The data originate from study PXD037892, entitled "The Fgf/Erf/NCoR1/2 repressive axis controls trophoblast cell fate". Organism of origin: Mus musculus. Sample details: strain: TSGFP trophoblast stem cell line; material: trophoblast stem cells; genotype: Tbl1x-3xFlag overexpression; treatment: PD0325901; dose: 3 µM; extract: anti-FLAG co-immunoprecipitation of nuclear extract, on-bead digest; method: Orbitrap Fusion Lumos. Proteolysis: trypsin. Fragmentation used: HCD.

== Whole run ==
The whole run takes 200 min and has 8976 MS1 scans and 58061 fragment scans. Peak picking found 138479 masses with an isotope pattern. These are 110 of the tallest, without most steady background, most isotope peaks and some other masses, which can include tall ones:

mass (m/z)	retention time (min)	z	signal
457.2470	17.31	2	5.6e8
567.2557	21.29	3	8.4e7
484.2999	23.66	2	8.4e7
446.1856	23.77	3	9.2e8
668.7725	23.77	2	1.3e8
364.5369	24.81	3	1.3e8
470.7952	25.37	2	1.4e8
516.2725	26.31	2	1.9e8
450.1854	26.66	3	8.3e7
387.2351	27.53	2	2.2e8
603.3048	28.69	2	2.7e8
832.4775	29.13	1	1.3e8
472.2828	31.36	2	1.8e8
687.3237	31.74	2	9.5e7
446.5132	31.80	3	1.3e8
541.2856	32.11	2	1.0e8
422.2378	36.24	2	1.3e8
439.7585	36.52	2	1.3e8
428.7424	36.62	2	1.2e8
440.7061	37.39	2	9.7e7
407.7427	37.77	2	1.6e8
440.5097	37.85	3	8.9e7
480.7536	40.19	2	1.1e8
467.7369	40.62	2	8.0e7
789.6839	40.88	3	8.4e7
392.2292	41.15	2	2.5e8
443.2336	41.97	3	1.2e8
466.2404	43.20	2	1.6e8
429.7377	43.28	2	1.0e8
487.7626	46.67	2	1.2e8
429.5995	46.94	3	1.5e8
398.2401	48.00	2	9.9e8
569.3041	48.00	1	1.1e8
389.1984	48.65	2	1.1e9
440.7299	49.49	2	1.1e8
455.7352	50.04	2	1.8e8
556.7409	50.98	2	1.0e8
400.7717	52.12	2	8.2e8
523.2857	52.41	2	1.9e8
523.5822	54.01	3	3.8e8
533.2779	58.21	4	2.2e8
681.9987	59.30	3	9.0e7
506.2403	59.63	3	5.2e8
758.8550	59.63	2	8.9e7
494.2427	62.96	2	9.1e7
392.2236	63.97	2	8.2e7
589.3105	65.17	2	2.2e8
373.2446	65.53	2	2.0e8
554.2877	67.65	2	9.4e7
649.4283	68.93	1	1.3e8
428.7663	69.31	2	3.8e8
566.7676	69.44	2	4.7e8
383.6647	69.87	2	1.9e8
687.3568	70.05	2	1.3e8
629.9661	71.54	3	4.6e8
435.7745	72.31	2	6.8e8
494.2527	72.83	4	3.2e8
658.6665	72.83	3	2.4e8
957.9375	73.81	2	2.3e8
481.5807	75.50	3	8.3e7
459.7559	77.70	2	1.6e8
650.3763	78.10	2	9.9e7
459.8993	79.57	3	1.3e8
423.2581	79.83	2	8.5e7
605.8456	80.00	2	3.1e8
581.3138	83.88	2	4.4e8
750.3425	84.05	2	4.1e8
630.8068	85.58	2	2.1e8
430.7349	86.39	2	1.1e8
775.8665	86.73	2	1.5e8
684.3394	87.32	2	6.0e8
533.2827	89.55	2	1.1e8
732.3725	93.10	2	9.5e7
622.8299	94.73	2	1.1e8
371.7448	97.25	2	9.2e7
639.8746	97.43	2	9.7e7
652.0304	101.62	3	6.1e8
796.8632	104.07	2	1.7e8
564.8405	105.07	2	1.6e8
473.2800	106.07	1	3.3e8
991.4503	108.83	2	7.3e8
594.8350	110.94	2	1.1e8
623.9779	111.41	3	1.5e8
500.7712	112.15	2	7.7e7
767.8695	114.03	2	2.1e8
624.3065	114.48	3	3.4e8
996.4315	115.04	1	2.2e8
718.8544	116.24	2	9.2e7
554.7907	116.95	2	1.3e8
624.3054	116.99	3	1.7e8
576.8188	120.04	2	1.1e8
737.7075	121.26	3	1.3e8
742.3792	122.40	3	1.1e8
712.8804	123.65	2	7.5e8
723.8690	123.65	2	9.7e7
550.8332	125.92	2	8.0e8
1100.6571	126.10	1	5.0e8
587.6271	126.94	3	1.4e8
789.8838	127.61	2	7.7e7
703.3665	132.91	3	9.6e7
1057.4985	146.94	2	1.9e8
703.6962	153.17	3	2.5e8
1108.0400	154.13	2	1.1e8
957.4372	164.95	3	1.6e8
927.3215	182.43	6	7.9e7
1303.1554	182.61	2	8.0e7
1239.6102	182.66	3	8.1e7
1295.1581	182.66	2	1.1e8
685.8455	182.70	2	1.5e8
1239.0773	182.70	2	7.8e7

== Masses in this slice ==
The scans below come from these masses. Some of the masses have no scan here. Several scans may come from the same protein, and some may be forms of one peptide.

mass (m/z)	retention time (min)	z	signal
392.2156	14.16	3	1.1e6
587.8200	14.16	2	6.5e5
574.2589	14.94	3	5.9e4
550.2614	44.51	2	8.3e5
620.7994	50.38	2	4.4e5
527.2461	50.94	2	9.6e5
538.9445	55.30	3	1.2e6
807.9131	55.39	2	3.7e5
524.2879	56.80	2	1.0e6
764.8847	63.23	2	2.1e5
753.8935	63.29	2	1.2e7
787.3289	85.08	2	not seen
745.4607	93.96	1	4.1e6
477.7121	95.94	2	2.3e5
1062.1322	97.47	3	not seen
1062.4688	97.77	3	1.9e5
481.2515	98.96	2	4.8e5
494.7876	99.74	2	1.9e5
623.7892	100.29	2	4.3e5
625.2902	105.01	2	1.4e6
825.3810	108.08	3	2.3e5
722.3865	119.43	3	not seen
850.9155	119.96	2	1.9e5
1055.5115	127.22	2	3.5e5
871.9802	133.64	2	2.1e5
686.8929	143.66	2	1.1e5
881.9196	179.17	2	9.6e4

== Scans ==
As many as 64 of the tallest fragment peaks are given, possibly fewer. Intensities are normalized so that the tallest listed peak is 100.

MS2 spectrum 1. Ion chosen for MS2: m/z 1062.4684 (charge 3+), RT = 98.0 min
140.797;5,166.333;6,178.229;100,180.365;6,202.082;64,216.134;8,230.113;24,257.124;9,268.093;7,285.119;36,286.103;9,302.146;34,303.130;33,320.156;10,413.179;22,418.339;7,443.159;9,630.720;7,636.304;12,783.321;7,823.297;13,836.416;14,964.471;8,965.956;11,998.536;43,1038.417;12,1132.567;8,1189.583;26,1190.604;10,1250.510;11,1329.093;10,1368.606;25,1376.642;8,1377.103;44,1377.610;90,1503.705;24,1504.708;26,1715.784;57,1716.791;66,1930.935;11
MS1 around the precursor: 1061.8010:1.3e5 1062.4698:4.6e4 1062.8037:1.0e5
Rank 1: SNTQPSSC[Methylthio]SSEVSKPDGAGEGPAQSLTEQMK via the M+2 peak, 90%
Source protein: Sequestosome-1 (Sqstm1, Q64337)
Assigned peaks: 1377.610: y(27) 2+ isotope; 1716.791: y(17) isotope; 202.082: b(2); 1715.784: y(17); 1377.103: y(27) 2+; 285.119: b(3)-H2O; 303.130: b(3); 1189.583: y(11); 1504.708: y(15) isotope; 1368.606: y(27)-NH3 2+; 1503.705: y(15); 230.113: int TQ; 413.179: b(4)-H2O; 836.416: y(7); 636.304: y(5); 1930.935: y(19); 965.956: y(19) 2+; 286.103: b(3)-NH3; 964.471: y(8); 1132.567: y(10); 216.134: int SK; 783.321: b(15) 2+

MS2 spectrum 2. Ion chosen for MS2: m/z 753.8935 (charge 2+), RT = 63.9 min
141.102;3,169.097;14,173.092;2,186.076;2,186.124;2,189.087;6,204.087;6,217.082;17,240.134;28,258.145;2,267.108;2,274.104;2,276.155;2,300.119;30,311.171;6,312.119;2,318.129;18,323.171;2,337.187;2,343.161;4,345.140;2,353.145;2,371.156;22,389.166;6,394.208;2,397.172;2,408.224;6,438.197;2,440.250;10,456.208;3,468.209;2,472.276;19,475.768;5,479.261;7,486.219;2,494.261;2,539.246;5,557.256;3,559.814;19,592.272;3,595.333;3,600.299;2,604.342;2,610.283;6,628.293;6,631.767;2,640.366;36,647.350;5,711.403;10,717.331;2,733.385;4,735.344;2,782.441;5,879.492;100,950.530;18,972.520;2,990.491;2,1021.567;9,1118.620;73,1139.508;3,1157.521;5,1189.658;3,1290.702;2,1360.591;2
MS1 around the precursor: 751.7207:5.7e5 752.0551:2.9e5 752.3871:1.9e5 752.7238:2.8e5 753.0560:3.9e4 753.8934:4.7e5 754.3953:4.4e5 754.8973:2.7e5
Rank 1: SETAPAAPAAPAPVEK, 99%
Source protein: Histone H1.3 (H1-3, P43277)
Assigned peaks: 879.492: y(9); 1118.620: y(12); 640.366: y(6); 300.119: b(3)-H2O; 240.134: int APA; 371.156: b(4)-H2O; 559.814: y(12) 2+; 472.276: y(4); 950.530: y(10); 318.129: b(3); 217.082: b(2); 169.097: int AP; 440.250: y(9) 2+; 711.403: y(7); 1021.567: y(11); 479.261: int PAAPAA; 610.283: b(7)-H2O; 311.171: int APAA; 389.166: b(4); 408.224: int PAAPA; 628.293: b(7); 189.087: a(2); 782.441: y(8); 539.246: b(6)-H2O; 475.768: y(10) 2+; 557.256: b(6); 1189.658: y(13); 141.102: int AP-CO; 595.333: y(13) 2+; 1290.702: y(14); 276.155: y(2); 258.145: y(2)-H2O; 337.187: int PAAP; 600.299: a(7); 173.092: int TA; 494.261: int PAPVE; 468.209: b(5)-H2O; 486.219: b(5)

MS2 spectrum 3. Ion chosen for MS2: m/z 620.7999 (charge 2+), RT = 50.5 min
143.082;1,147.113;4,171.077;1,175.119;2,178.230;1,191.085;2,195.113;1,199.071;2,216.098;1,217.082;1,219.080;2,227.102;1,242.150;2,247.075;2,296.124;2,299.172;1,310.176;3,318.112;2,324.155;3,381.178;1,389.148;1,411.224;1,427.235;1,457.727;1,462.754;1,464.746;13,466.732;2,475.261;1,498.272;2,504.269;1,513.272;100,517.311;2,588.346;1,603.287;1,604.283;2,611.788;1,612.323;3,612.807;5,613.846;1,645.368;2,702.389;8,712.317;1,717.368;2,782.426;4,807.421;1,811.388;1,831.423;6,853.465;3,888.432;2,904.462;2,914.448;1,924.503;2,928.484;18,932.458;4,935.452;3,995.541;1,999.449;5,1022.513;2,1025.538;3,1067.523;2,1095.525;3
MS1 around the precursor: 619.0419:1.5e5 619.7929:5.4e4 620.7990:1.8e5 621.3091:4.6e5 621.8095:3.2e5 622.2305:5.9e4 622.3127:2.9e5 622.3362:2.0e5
Rank 1: LQGMVTETSM[Oxidation]K, 90%
Source protein: Kinesin-like protein KIF23 (Kif23, E9Q5G3)
Assigned peaks: 999.449: y(9); 147.113: y(1); 612.323: b(6)-H2O; 935.452: y(9)-CH4SO; 242.150: b(2); 712.317: y(6); 299.172: b(3); 611.788: prec-H2O 2+; 381.178: y(3); 811.388: y(7)

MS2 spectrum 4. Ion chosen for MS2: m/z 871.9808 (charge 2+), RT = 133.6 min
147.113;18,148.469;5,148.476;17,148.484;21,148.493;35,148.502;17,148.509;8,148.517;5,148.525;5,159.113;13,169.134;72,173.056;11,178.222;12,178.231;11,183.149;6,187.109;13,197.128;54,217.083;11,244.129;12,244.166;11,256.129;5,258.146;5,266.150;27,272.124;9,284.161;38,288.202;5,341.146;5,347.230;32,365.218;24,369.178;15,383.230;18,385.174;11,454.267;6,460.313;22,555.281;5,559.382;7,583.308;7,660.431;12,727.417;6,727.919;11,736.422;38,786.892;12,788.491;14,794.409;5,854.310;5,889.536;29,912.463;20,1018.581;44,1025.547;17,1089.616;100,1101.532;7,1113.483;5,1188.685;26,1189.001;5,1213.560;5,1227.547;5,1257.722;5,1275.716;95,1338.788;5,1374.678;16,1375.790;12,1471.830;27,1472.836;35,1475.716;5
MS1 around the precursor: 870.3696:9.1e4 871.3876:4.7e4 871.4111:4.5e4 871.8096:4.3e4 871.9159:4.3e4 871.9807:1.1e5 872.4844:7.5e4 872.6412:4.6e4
Rank 1: DGVPVSVAETQTVISIK, 99%
Source protein: Zinc finger protein 106 (Znf106, O88466)
Assigned peaks: 1089.616: y(10); 1275.716: y(12); 169.134: int VP-CO; 197.128: int VP; 1018.581: y(9); 284.161: int PVS; 736.422: y(14) 2+; 1472.836: y(14) isotope; 347.230: y(3); 889.536: y(8); 1471.830: y(14); 266.150: int PVS-H2O; 1188.685: y(11); 460.313: y(4); 383.230: int VPVS; 147.113: y(1); 369.178: b(4); 788.491: y(7); 187.109: int VS; 159.113: int VS-CO; 244.129: a(3); 660.431: y(6); 173.056: b(2); 272.124: b(3); 583.308: int PVSVAE; 559.382: y(5); 727.417: y(14)-H2O 2+; 454.267: int PVSVA; 555.281: b(6); 258.146: int SVA

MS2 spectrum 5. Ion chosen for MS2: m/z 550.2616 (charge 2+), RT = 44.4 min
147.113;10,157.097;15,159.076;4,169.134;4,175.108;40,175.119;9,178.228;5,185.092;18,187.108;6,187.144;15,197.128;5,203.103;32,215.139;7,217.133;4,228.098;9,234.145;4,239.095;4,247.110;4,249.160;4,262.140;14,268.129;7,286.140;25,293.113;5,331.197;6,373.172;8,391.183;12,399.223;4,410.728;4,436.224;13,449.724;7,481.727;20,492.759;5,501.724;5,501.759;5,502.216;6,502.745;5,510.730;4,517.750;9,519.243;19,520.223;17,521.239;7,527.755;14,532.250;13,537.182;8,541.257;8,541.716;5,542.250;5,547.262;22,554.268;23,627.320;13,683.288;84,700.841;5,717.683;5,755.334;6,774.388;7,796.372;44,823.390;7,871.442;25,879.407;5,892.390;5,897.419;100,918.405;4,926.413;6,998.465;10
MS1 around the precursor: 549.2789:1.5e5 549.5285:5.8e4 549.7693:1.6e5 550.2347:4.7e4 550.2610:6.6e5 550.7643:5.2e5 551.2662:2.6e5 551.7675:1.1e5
Rank 1: TTTIYEEDK, 99%
Source protein: Kinesin-like protein KIF23 (Kif23, E9Q5G3)
Assigned peaks: 897.419: y(7); 683.288: y(5); 796.372: y(6); 175.108: a(2); 203.103: b(2); 286.140: b(3)-H2O; 185.092: b(2)-H2O; 520.223: y(4); 187.144: int TI-CO; 262.140: y(2); 391.183: y(3); 147.113: y(1); 998.465: y(8); 541.257: prec-H2O 2+; 537.182: int YEED; 373.172: y(3)-H2O; 215.139: int TI; 502.216: y(4)-H2O; 293.113: int YE; 197.128: int TI-H2O; 879.407: y(7)-H2O; 399.223: b(4)-H2O

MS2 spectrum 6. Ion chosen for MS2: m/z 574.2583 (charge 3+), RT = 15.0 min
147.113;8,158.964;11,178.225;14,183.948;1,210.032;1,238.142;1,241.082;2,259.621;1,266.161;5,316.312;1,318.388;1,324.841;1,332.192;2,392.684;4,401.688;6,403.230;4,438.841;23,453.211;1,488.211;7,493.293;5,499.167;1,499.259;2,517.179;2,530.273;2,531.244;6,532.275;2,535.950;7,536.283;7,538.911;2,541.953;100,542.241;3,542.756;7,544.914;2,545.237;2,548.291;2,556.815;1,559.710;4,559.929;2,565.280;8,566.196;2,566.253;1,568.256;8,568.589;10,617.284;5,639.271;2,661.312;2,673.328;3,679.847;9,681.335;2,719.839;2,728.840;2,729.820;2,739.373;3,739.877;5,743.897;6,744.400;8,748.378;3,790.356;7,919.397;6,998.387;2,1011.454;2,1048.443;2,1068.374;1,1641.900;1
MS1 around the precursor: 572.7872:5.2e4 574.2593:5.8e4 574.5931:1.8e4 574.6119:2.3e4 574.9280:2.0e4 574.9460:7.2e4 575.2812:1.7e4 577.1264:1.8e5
Rank 1: ERSDGKEEEEEAGGAK, 99%
Source protein: Chromodomain-helicase-DNA-binding protein 7 (Chd7, A2AJK6)
Assigned peaks: 568.589: prec-NH3 3+; 568.256: prec-H2O 3+; 147.113: y(1); 790.356: y(8); 488.211: b(4); 401.688: b(7) 2+; 919.397: y(9); 531.244: y(15) 3+; 617.284: y(12) 2+; 392.684: b(7)-H2O 2+; 403.230: y(5); 673.328: b(6); 517.179: int EEEE; 661.312: y(7); 1048.443: y(10); 545.237: b(5); 532.275: y(6); 332.192: y(4)

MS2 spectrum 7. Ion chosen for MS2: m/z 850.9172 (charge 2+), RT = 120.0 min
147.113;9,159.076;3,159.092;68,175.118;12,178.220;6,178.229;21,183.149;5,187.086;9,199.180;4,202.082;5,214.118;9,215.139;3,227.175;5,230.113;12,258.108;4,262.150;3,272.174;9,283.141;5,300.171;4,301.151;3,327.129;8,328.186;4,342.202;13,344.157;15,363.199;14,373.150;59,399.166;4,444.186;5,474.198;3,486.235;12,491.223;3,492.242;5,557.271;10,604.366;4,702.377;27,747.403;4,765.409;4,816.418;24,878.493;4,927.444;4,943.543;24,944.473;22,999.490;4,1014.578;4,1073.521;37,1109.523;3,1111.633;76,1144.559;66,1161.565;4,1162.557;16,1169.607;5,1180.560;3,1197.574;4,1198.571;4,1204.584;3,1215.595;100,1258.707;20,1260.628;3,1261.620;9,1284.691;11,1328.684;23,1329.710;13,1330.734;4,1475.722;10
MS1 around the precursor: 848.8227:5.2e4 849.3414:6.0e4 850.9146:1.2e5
Rank 1: DAWIAAEQNPIETSR, 99%
Source protein: Zinc finger protein 106 (Znf106, O88466)
Assigned peaks: 1215.595: y(11); 159.092: immonium W; 1144.559: y(10); 373.150: b(3); 1073.521: y(9); 702.377: y(6); 816.418: y(7); 1328.684: y(12); 944.473: y(8); 363.199: y(3); 486.235: b(4); 175.118: y(1); 230.113: int EQ-CO; 557.271: b(5); 272.174: int WI-CO; 492.242: y(4); 927.444: y(8)-NH3; 258.108: int EQ; 300.171: int WI; 1198.571: y(11)-NH3; 262.150: y(2); 159.076: a(2)

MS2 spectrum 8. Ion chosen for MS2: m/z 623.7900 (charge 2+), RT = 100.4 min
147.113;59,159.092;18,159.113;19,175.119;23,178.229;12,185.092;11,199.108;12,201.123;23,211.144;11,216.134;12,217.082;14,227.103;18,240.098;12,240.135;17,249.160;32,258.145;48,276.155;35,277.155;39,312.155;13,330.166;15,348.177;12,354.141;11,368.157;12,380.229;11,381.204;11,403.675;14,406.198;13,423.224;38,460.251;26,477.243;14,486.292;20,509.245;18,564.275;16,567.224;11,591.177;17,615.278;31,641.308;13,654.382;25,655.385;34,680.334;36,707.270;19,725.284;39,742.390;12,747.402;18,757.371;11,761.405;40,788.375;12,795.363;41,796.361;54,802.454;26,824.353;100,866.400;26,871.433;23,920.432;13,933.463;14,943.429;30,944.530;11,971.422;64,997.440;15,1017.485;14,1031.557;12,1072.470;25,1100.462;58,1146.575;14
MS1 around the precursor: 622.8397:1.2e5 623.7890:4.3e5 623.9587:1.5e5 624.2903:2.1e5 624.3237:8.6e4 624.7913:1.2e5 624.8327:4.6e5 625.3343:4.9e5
Rank 1: RNC[Methylthio]FASVFEK, 99%
Source protein: Actin-related protein 2/3 complex subunit 2 (Arpc2, Q9CVB6)
Assigned peaks: 824.353: b(7); 971.422: b(8); 147.113: y(1); 1100.462: b(9); 796.361: a(7); 258.145: y(2)-H2O; 725.284: b(6); 423.224: y(3); 276.155: y(2); 615.278: prec-NH3 2+; 943.429: a(8); 1072.470: a(9); 707.270: b(6)-H2O; 403.675: b(7)-H2O 2+; 406.198: y(3)-NH3; 354.141: b(6)-H2O 2+
Probably co-isolated: SKPGAAMVEMADGYAVDR [z=3] - 175.119: y(1); 216.134: b(2); 460.251: y(4); 680.334: y(6); 742.390: b(8); 795.363: y(7); 866.400: y(8); 871.433: b(9); 997.440: y(9)

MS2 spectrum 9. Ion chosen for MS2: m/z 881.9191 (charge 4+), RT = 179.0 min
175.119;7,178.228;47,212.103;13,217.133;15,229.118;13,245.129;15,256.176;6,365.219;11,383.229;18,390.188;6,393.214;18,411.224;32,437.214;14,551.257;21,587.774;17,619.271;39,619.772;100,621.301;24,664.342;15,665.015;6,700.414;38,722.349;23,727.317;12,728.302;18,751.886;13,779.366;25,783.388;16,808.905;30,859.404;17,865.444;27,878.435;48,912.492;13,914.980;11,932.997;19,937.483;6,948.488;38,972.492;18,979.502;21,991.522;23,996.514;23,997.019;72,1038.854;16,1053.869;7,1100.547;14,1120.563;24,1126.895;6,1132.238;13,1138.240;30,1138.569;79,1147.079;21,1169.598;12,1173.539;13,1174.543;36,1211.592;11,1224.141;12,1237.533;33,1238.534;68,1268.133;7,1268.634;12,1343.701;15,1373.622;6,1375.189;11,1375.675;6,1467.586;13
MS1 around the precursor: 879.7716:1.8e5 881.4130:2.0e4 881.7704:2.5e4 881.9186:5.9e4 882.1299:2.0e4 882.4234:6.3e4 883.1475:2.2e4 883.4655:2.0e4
Rank 1: VRPLSFPDQEC[Methylthio]C[Methylthio]VEVINSTTLQLHTPEGYR via the M+1 peak, 99%
Source protein: Kinesin-like protein KIF23 (Kif23, E9Q5G3)
Assigned peaks: 700.414: b(6); 808.905: y(14) 2+; 865.444: y(15) 2+; 621.301: y(5); 722.349: y(6); 979.502: y(17) 2+; 972.492: y(8); 859.404: y(7); 1100.547: y(9); 751.886: y(13) 2+; 912.492: b(8); 1467.586: b(12); 1169.598: b(10); 914.980: y(16) 2+; 175.119: y(1); 256.176: b(2)

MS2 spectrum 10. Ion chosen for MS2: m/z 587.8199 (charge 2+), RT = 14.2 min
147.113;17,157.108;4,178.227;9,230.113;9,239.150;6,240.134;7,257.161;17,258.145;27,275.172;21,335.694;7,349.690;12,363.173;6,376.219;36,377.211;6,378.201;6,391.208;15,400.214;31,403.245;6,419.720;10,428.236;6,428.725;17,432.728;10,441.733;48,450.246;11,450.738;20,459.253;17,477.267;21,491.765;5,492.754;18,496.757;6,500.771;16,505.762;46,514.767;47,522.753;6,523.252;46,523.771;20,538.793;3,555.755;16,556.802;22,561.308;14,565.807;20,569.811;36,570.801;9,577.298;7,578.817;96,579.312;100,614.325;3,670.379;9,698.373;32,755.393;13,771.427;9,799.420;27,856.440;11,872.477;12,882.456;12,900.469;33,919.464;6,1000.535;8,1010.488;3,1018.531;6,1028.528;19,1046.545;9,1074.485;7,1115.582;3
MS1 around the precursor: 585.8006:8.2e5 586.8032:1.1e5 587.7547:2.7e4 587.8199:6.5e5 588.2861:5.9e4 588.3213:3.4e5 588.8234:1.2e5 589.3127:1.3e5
Rank 1: RVFGTHTTQK, 99%
Source protein: Kinesin-like protein KIF23 (Kif23, E9Q5G3)
Assigned peaks: 579.312: prec-NH3 2+; 578.817: prec-H2O 2+; 441.733: b(8)-H2O 2+; 514.767: b(9) 2+; 505.762: b(9)-H2O 2+; 376.219: y(3); 900.469: b(8); 698.373: b(6); 400.214: b(7) 2+; 258.145: y(2)-NH3; 799.420: b(7); 275.172: y(2); 477.267: y(4); 450.738: b(8) 2+; 1028.528: b(9); 257.161: y(2)-H2O; 147.113: y(1); 459.253: y(4)-H2O; 391.208: b(7)-H2O 2+; 561.308: b(5); 349.690: b(6) 2+; 872.477: a(8); 882.456: b(8)-H2O; 230.113: int TQ; 670.379: a(6); 771.427: a(7); 1000.535: a(9); 919.464: y(8); 239.150: b(2)-NH3; 1018.531: y(9); 403.245: b(3); 614.325: y(5)

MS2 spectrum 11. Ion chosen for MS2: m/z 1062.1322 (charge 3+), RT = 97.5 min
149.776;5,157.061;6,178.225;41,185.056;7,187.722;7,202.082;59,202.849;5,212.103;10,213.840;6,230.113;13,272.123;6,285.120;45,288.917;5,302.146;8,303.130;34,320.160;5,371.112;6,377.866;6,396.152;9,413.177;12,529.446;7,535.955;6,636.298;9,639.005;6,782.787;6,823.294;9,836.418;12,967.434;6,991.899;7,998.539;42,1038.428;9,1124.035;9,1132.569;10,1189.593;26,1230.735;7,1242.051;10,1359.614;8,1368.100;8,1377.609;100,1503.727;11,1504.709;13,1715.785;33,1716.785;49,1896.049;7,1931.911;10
Rank 1: no reliable match

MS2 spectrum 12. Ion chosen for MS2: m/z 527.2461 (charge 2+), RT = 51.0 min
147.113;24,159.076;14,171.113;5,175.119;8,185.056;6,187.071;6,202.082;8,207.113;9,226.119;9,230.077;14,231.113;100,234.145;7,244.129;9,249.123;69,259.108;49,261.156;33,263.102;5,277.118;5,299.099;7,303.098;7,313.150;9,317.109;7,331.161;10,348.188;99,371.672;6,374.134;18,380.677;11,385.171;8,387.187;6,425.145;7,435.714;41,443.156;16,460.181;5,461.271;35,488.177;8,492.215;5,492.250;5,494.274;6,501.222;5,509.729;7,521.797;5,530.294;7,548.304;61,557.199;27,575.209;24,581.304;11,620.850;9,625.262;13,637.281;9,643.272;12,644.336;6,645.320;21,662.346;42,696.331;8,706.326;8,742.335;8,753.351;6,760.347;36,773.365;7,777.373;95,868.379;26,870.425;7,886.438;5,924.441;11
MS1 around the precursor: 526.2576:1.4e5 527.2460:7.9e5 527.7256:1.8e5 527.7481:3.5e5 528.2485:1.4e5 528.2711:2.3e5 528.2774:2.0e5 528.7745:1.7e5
Rank 1: EFDNSLSNK, 99%
Source protein: Kinesin-like protein KIF23 (Kif23, E9Q5G3)
Assigned peaks: 348.188: y(3); 777.373: y(7); 249.123: a(2); 548.304: y(5); 259.108: b(2)-H2O; 662.346: y(6); 760.347: y(7)-NH3; 461.271: y(4); 261.156: y(2); 147.113: y(1); 575.209: b(5)-H2O; 645.320: y(6)-NH3; 374.134: b(3)-H2O; 230.077: int DN; 924.441: y(8); 380.677: y(7)-NH3 2+; 331.161: y(3)-NH3; 244.129: y(2)-NH3; 488.177: b(4)-H2O; 202.082: int NS; 317.109: int DNS; 299.099: int DNS-H2O; 530.294: y(5)-H2O; 644.336: y(6)-H2O; 277.118: b(2); 263.102: int FD

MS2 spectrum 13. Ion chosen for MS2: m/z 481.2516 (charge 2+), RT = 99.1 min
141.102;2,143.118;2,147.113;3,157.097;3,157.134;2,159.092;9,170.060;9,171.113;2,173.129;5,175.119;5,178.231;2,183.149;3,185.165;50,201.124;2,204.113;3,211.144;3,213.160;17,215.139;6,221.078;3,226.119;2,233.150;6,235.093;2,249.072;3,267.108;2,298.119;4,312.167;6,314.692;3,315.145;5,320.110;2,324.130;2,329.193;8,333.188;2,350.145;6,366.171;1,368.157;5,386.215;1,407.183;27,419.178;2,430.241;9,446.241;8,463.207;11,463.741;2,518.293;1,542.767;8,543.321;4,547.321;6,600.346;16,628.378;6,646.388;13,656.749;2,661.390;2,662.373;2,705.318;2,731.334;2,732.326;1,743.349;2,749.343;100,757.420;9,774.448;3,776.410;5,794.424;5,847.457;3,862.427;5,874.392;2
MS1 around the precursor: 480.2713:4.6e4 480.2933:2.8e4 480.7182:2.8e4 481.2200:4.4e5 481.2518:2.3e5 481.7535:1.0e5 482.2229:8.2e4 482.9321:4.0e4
Rank 1: VIC[Methylthio]GLTPGR, 99%
Source protein: Kinesin-like protein KIF23 (Kif23, E9Q5G3)
Assigned peaks: 749.343: y(7); 185.165: a(2); 213.160: b(2); 600.346: y(6); 430.241: y(4); 329.193: y(3); 215.139: int LT; 312.167: y(3)-NH3; 862.427: y(8); 175.119: y(1); 543.321: y(5); 419.178: b(4); 320.110: int IC[Methylthio]G; 143.118: int GL-CO; 731.334: y(7)-H2O; 171.113: int GL; 366.171: y(7)-H2O 2+

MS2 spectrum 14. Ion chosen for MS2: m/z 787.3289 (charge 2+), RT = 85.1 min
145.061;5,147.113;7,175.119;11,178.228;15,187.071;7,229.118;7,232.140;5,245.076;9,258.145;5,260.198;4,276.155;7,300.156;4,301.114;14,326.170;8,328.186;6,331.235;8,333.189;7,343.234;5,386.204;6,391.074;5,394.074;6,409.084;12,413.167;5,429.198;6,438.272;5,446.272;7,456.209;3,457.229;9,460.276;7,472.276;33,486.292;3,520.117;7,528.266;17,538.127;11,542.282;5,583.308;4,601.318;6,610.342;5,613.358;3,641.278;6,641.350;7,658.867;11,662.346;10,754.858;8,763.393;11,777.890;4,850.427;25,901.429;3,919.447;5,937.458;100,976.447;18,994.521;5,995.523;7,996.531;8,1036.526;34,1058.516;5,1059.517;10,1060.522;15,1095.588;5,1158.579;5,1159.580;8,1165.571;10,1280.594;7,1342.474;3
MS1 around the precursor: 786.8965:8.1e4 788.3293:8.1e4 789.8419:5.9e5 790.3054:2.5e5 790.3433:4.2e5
Rank 1: SGC[Methylthio]DEVSSTSELGTR, 99%
Source protein: Zinc finger protein 106 (Znf106, O88466)
Assigned peaks: 937.458: y(9); 1036.526: y(10); 850.427: y(8); 409.084: b(4); 175.119: y(1); 763.393: y(7); 538.127: b(5); 662.346: y(6); 1165.571: y(11); 245.076: int DE; 229.118: int EV; 446.272: y(4); 520.117: b(5)-H2O; 1280.594: y(12); 333.189: y(3); 394.074: int C[Methylthio]DE; 391.074: b(4)-H2O; 919.447: y(9)-H2O; 145.061: b(2); 300.156: int ELG

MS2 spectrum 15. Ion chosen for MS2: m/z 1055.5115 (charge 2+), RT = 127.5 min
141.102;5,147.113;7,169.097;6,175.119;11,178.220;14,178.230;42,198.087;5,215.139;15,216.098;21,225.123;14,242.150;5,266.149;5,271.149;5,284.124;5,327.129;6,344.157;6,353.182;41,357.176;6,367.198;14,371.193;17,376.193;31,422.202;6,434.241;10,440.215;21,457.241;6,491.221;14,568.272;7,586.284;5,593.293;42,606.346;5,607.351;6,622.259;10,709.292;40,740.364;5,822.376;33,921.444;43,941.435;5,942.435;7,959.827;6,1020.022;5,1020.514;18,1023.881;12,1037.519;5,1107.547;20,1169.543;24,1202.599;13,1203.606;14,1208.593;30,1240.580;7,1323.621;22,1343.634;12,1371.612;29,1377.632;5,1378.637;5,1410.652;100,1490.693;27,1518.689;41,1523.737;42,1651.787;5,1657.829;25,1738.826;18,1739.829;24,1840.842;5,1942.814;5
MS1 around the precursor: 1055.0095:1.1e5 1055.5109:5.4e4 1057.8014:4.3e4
Rank 1: not identified
A peptide near this m/z would explain some peaks: ELQSQISDTSVVLSMDNSR [z=2] - 175.119: y(1); 371.193: b(3); 376.193: y(3); 491.221: y(4); 586.284: b(5); 622.259: y(5); 709.292: y(6); 822.376: y(7); 921.444: y(8); 1020.514: y(9); 1107.547: y(10); 1208.593: y(11); 1323.621: y(12); 1410.652: y(13); 1523.737: y(14); 1651.787: y(15); 1738.826: y(16)

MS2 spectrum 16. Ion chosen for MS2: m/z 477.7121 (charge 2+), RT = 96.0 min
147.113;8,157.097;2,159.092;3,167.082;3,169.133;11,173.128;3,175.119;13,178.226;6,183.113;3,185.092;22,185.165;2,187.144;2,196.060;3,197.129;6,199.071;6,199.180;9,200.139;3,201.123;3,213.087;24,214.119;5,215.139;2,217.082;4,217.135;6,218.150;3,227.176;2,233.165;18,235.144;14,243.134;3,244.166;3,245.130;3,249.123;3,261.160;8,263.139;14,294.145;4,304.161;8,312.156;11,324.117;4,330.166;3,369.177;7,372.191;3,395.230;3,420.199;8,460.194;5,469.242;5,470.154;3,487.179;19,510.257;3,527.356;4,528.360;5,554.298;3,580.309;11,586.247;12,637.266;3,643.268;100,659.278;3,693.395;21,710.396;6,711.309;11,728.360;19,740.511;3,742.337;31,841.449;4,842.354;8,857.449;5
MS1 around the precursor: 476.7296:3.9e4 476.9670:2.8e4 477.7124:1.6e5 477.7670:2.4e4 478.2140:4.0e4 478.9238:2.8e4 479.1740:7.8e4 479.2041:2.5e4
Rank 1: DPVGVYC[Methylthio]R, 99%
Source protein: Kinesin-like protein KIF23 (Kif23, E9Q5G3)
Assigned peaks: 643.268: y(5); 742.337: y(6); 213.087: b(2); 185.092: a(2); 487.179: y(3); 235.144: int VY-CO; 263.139: int VY; 175.119: y(1); 586.247: y(4); 169.133: int PV-CO; 312.156: b(3); 420.199: y(7) 2+; 369.177: b(4); 197.129: int PV; 294.145: b(3)-H2O; 324.117: y(2); 470.154: y(3)-NH3; 157.097: int VG

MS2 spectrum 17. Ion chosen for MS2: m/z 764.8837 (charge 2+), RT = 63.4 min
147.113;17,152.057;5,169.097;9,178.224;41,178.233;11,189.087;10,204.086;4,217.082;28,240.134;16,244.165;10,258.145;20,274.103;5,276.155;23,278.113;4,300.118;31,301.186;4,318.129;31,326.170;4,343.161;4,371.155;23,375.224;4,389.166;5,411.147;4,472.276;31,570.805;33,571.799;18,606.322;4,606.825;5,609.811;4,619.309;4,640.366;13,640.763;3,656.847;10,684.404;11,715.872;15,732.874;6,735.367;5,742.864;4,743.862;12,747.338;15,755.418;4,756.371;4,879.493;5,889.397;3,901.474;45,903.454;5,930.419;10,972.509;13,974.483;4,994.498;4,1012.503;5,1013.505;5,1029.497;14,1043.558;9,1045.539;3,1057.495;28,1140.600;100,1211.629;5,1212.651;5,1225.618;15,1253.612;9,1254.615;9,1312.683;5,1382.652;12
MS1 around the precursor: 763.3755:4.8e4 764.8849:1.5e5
Rank 1: unidentified

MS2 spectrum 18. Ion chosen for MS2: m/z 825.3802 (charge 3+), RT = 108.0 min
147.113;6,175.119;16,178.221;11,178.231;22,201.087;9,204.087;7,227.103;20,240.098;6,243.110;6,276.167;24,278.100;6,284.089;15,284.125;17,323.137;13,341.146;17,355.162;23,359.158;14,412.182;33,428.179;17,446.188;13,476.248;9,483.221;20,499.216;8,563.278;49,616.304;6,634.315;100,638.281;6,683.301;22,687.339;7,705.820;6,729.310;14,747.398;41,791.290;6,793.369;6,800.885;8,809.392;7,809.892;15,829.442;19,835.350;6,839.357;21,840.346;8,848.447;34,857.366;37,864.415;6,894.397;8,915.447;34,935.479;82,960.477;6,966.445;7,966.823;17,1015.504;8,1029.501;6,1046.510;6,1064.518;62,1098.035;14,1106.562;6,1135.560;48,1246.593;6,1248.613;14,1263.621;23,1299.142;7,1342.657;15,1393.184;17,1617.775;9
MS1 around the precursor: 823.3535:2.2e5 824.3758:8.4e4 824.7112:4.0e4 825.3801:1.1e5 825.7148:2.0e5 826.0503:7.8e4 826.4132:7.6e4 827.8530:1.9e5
Rank 1: ETQSPADQPEQQAESTLASAETR, 99%
Source protein: Zinc finger protein 106 (Znf106, O88466)
Assigned peaks: 634.315: y(6); 935.479: y(9); 1064.518: y(10); 563.278: y(5); 1135.560: y(11); 747.398: y(7); 857.366: b(8); 848.447: y(8); 412.182: int PADQ; 276.167: y(2); 1263.621: y(12); 355.162: int QPE; 683.301: int PEQQAE; 839.357: b(8)-H2O; 483.221: int QPEQ; 227.103: int PE; 341.146: b(3)-H2O; 284.125: int PAD; 428.179: b(4)-H2O; 175.119: y(1); 729.310: b(7); 359.158: b(3); 446.188: b(4); 201.087: int AE; 476.248: y(4); 1617.775: y(15); 800.885: y(15)-NH3 2+; 840.346: b(8)-NH3; 966.445: y(18) 2+; 687.339: y(13)-H2O 2+; 809.392: y(15) 2+; 864.415: y(16)-H2O 2+; 638.281: int PADQPE; 1246.593: y(12)-NH3; 616.304: y(6)-H2O; 1046.510: y(10)-H2O

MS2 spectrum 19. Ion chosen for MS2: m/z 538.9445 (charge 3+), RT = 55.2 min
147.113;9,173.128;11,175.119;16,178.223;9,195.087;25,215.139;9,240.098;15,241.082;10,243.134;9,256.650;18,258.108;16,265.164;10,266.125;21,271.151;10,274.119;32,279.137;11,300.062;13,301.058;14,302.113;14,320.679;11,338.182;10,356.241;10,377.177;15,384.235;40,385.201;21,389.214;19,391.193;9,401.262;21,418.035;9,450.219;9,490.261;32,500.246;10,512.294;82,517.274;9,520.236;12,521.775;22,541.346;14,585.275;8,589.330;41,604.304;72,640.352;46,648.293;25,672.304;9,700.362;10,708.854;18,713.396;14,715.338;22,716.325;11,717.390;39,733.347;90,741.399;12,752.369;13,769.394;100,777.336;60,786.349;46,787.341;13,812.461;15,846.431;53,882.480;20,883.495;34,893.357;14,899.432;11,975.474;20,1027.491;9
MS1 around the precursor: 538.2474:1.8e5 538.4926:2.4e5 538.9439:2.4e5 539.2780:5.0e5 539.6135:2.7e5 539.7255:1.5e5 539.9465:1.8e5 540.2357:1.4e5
Rank 1: RNLQQELESQNQK, 99%
Source protein: Kinesin-like protein KIF23 (Kif23, E9Q5G3)
Assigned peaks: 769.394: b(6); 733.347: y(6); 512.294: b(4); 604.304: y(5); 846.431: y(7); 640.352: b(5); 384.235: b(3); 715.338: y(6)-H2O; 385.201: b(6) 2+; 882.480: b(7); 975.474: y(8); 389.214: y(3); 256.650: b(4) 2+; 258.108: int QE; 240.098: int QE-H2O; 752.369: b(6)-NH3; 741.399: a(6); 716.325: y(6)-NH3; 320.679: b(5) 2+; 356.241: a(3); 271.151: b(2); 500.246: y(4)-NH3; 517.274: y(4); 215.139: int EL-CO; 243.134: int EL; 147.113: y(1)
Probably co-isolated: DWEQESER [z=2] - 175.119: y(1); 302.113: b(2); 391.193: y(3); 520.236: y(4); 648.293: y(5); 777.336: y(6)

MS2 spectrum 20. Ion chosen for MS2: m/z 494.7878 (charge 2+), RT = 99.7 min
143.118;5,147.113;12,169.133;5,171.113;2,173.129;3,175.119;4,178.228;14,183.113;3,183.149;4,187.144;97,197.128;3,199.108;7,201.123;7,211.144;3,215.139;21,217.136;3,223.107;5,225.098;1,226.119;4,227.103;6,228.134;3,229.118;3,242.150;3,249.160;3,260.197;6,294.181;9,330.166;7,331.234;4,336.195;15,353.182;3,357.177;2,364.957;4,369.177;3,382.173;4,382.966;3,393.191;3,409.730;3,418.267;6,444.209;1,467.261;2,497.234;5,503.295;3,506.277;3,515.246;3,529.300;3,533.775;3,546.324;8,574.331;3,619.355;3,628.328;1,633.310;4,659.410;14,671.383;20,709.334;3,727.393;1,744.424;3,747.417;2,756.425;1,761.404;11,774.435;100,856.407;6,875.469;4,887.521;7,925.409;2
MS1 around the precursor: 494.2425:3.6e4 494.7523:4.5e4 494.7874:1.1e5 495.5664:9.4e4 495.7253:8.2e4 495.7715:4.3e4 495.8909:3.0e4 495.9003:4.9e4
Rank 1: TLDLQSALK, 99%
Source protein: Zinc finger protein 106 (Znf106, O88466)
Assigned peaks: 774.435: y(7); 187.144: a(2); 215.139: b(2); 659.410: y(6); 147.113: y(1); 546.324: y(5); 201.123: y(4)-NH3 2+; 330.166: b(3); 887.521: y(8); 418.267: y(4); 260.197: y(2); 331.234: y(3); 229.118: int LD; 197.128: b(2)-H2O; 529.300: y(5)-NH3; 242.150: int LQ; 357.177: int DLQ; 756.425: y(7)-H2O; 444.209: int DLQS

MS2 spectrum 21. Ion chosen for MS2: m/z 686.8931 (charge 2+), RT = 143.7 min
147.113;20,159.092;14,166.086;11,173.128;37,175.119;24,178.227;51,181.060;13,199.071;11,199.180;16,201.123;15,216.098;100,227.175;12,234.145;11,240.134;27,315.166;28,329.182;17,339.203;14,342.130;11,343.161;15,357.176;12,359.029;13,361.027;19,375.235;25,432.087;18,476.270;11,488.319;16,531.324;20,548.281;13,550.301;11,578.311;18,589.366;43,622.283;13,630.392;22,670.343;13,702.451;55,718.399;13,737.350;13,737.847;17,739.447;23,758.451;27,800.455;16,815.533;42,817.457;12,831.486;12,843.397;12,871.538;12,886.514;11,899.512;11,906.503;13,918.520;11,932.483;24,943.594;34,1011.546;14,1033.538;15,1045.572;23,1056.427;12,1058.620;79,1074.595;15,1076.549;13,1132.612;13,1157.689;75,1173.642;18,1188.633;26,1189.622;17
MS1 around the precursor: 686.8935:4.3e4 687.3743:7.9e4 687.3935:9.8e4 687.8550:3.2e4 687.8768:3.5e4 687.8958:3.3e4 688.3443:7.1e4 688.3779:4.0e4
Rank 1: SQVDQLLTISLR, 99%
Source protein: Zinc finger protein 106 (Znf106, O88466)
Assigned peaks: 216.098: b(2); 1058.620: y(9); 1157.689: y(10); 702.451: y(6); 589.366: y(5); 815.533: y(7); 943.594: y(8); 315.166: b(3); 375.235: y(3); 175.119: y(1); 488.319: y(4); 343.161: int QVD; 357.176: int DQL; 199.071: b(2)-NH3
Probably co-isolated: SIQLDGLVWGASK [z=2] - 147.113: y(1); 201.123: b(2); 234.145: y(2); 329.182: b(3); 548.281: y(5); 817.457: y(8); 932.483: y(9); 1045.572: y(10)

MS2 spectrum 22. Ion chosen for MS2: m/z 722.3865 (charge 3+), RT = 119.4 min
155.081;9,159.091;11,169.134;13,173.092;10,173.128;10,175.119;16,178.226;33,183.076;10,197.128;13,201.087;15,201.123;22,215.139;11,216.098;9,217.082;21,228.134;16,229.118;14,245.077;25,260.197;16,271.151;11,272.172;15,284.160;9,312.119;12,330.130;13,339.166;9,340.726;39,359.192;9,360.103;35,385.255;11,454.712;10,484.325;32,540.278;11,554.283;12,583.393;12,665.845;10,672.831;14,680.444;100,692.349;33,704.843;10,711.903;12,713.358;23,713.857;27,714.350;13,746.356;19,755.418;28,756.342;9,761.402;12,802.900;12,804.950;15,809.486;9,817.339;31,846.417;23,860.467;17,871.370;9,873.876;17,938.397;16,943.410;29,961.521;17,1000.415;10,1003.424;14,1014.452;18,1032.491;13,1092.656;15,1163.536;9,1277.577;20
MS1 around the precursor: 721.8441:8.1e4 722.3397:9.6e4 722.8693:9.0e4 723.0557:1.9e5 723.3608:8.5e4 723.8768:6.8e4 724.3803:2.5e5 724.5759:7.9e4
Rank 1: EAEVQVSAATSPHSGLLLDLK, 90%
Source protein: Zinc finger protein 106 (Znf106, O88466)
Assigned peaks: 755.418: y(15) 2+; 860.467: y(17)-NH3 2+; 260.197: y(2); 804.950: y(16) 2+; 201.087: b(2); 330.130: b(3); 711.903: y(14) 2+; 312.119: b(3)-H2O; 183.076: b(2)-H2O; 173.092: a(2)

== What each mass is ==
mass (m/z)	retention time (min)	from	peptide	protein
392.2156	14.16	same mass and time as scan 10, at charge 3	RVFGTHTTQK	Kif23
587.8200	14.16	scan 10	RVFGTHTTQK	Kif23
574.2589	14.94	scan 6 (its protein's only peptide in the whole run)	ERSDGKEEEEEAGGAK	Chd7 (rests on one peptide)
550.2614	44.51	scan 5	TTTIYEEDK	Kif23
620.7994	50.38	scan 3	LQGMVTETSM[Oxidation]K	Kif23
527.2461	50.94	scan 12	EFDNSLSNK	Kif23
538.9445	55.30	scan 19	RNLQQELESQNQK	Kif23
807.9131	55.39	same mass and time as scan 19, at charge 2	RNLQQELESQNQK	Kif23
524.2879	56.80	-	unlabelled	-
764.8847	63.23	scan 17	unlabelled	-
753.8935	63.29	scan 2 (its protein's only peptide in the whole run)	SETAPAAPAAPAPVEK	H1-3 (rests on one peptide)
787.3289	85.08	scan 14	SGC[Methylthio]DEVSSTSELGTR	Znf106
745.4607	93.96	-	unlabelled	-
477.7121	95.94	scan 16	DPVGVYC[Methylthio]R	Kif23
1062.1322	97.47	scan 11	unlabelled	-
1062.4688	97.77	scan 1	SNTQPSSC[Methylthio]SSEVSKPDGAGEGPAQSLTEQMK via the M+2 peak	Sqstm1
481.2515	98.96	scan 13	VIC[Methylthio]GLTPGR	Kif23
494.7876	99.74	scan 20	TLDLQSALK	Znf106
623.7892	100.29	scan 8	RNC[Methylthio]FASVFEK	Arpc2
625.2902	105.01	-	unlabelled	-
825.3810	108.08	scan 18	ETQSPADQPEQQAESTLASAETR	Znf106
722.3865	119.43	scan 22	EAEVQVSAATSPHSGLLLDLK	Znf106
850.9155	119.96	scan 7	DAWIAAEQNPIETSR	Znf106
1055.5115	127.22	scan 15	unlabelled	-
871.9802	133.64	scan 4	DGVPVSVAETQTVISIK	Znf106
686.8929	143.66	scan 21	SQVDQLLTISLR	Znf106
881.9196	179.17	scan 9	VRPLSFPDQEC[Methylthio]C[Methylthio]VEVINSTTLQLHTPEGYR via the M+1 peak	Kif23

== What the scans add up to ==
- Scans 3, 5, 9, 10, 12, 13, 16 and 19: 8 peptides of Kinesin-like protein KIF23 (Kif23, E9Q5G3). These scans cover residues 24-61, 77-86, 445-453, 529-537, 579-600 and 615-625 of its 953 residues.
- Scans 4, 7, 14, 18, 20, 21 and 22: 7 peptides of Zinc finger protein 106 (Znf106, O88466). These scans cover residues 376-384, 667-687, 1063-1074, 1336-1358, 1461-1490 and 1493-1509 of its 1888 residues.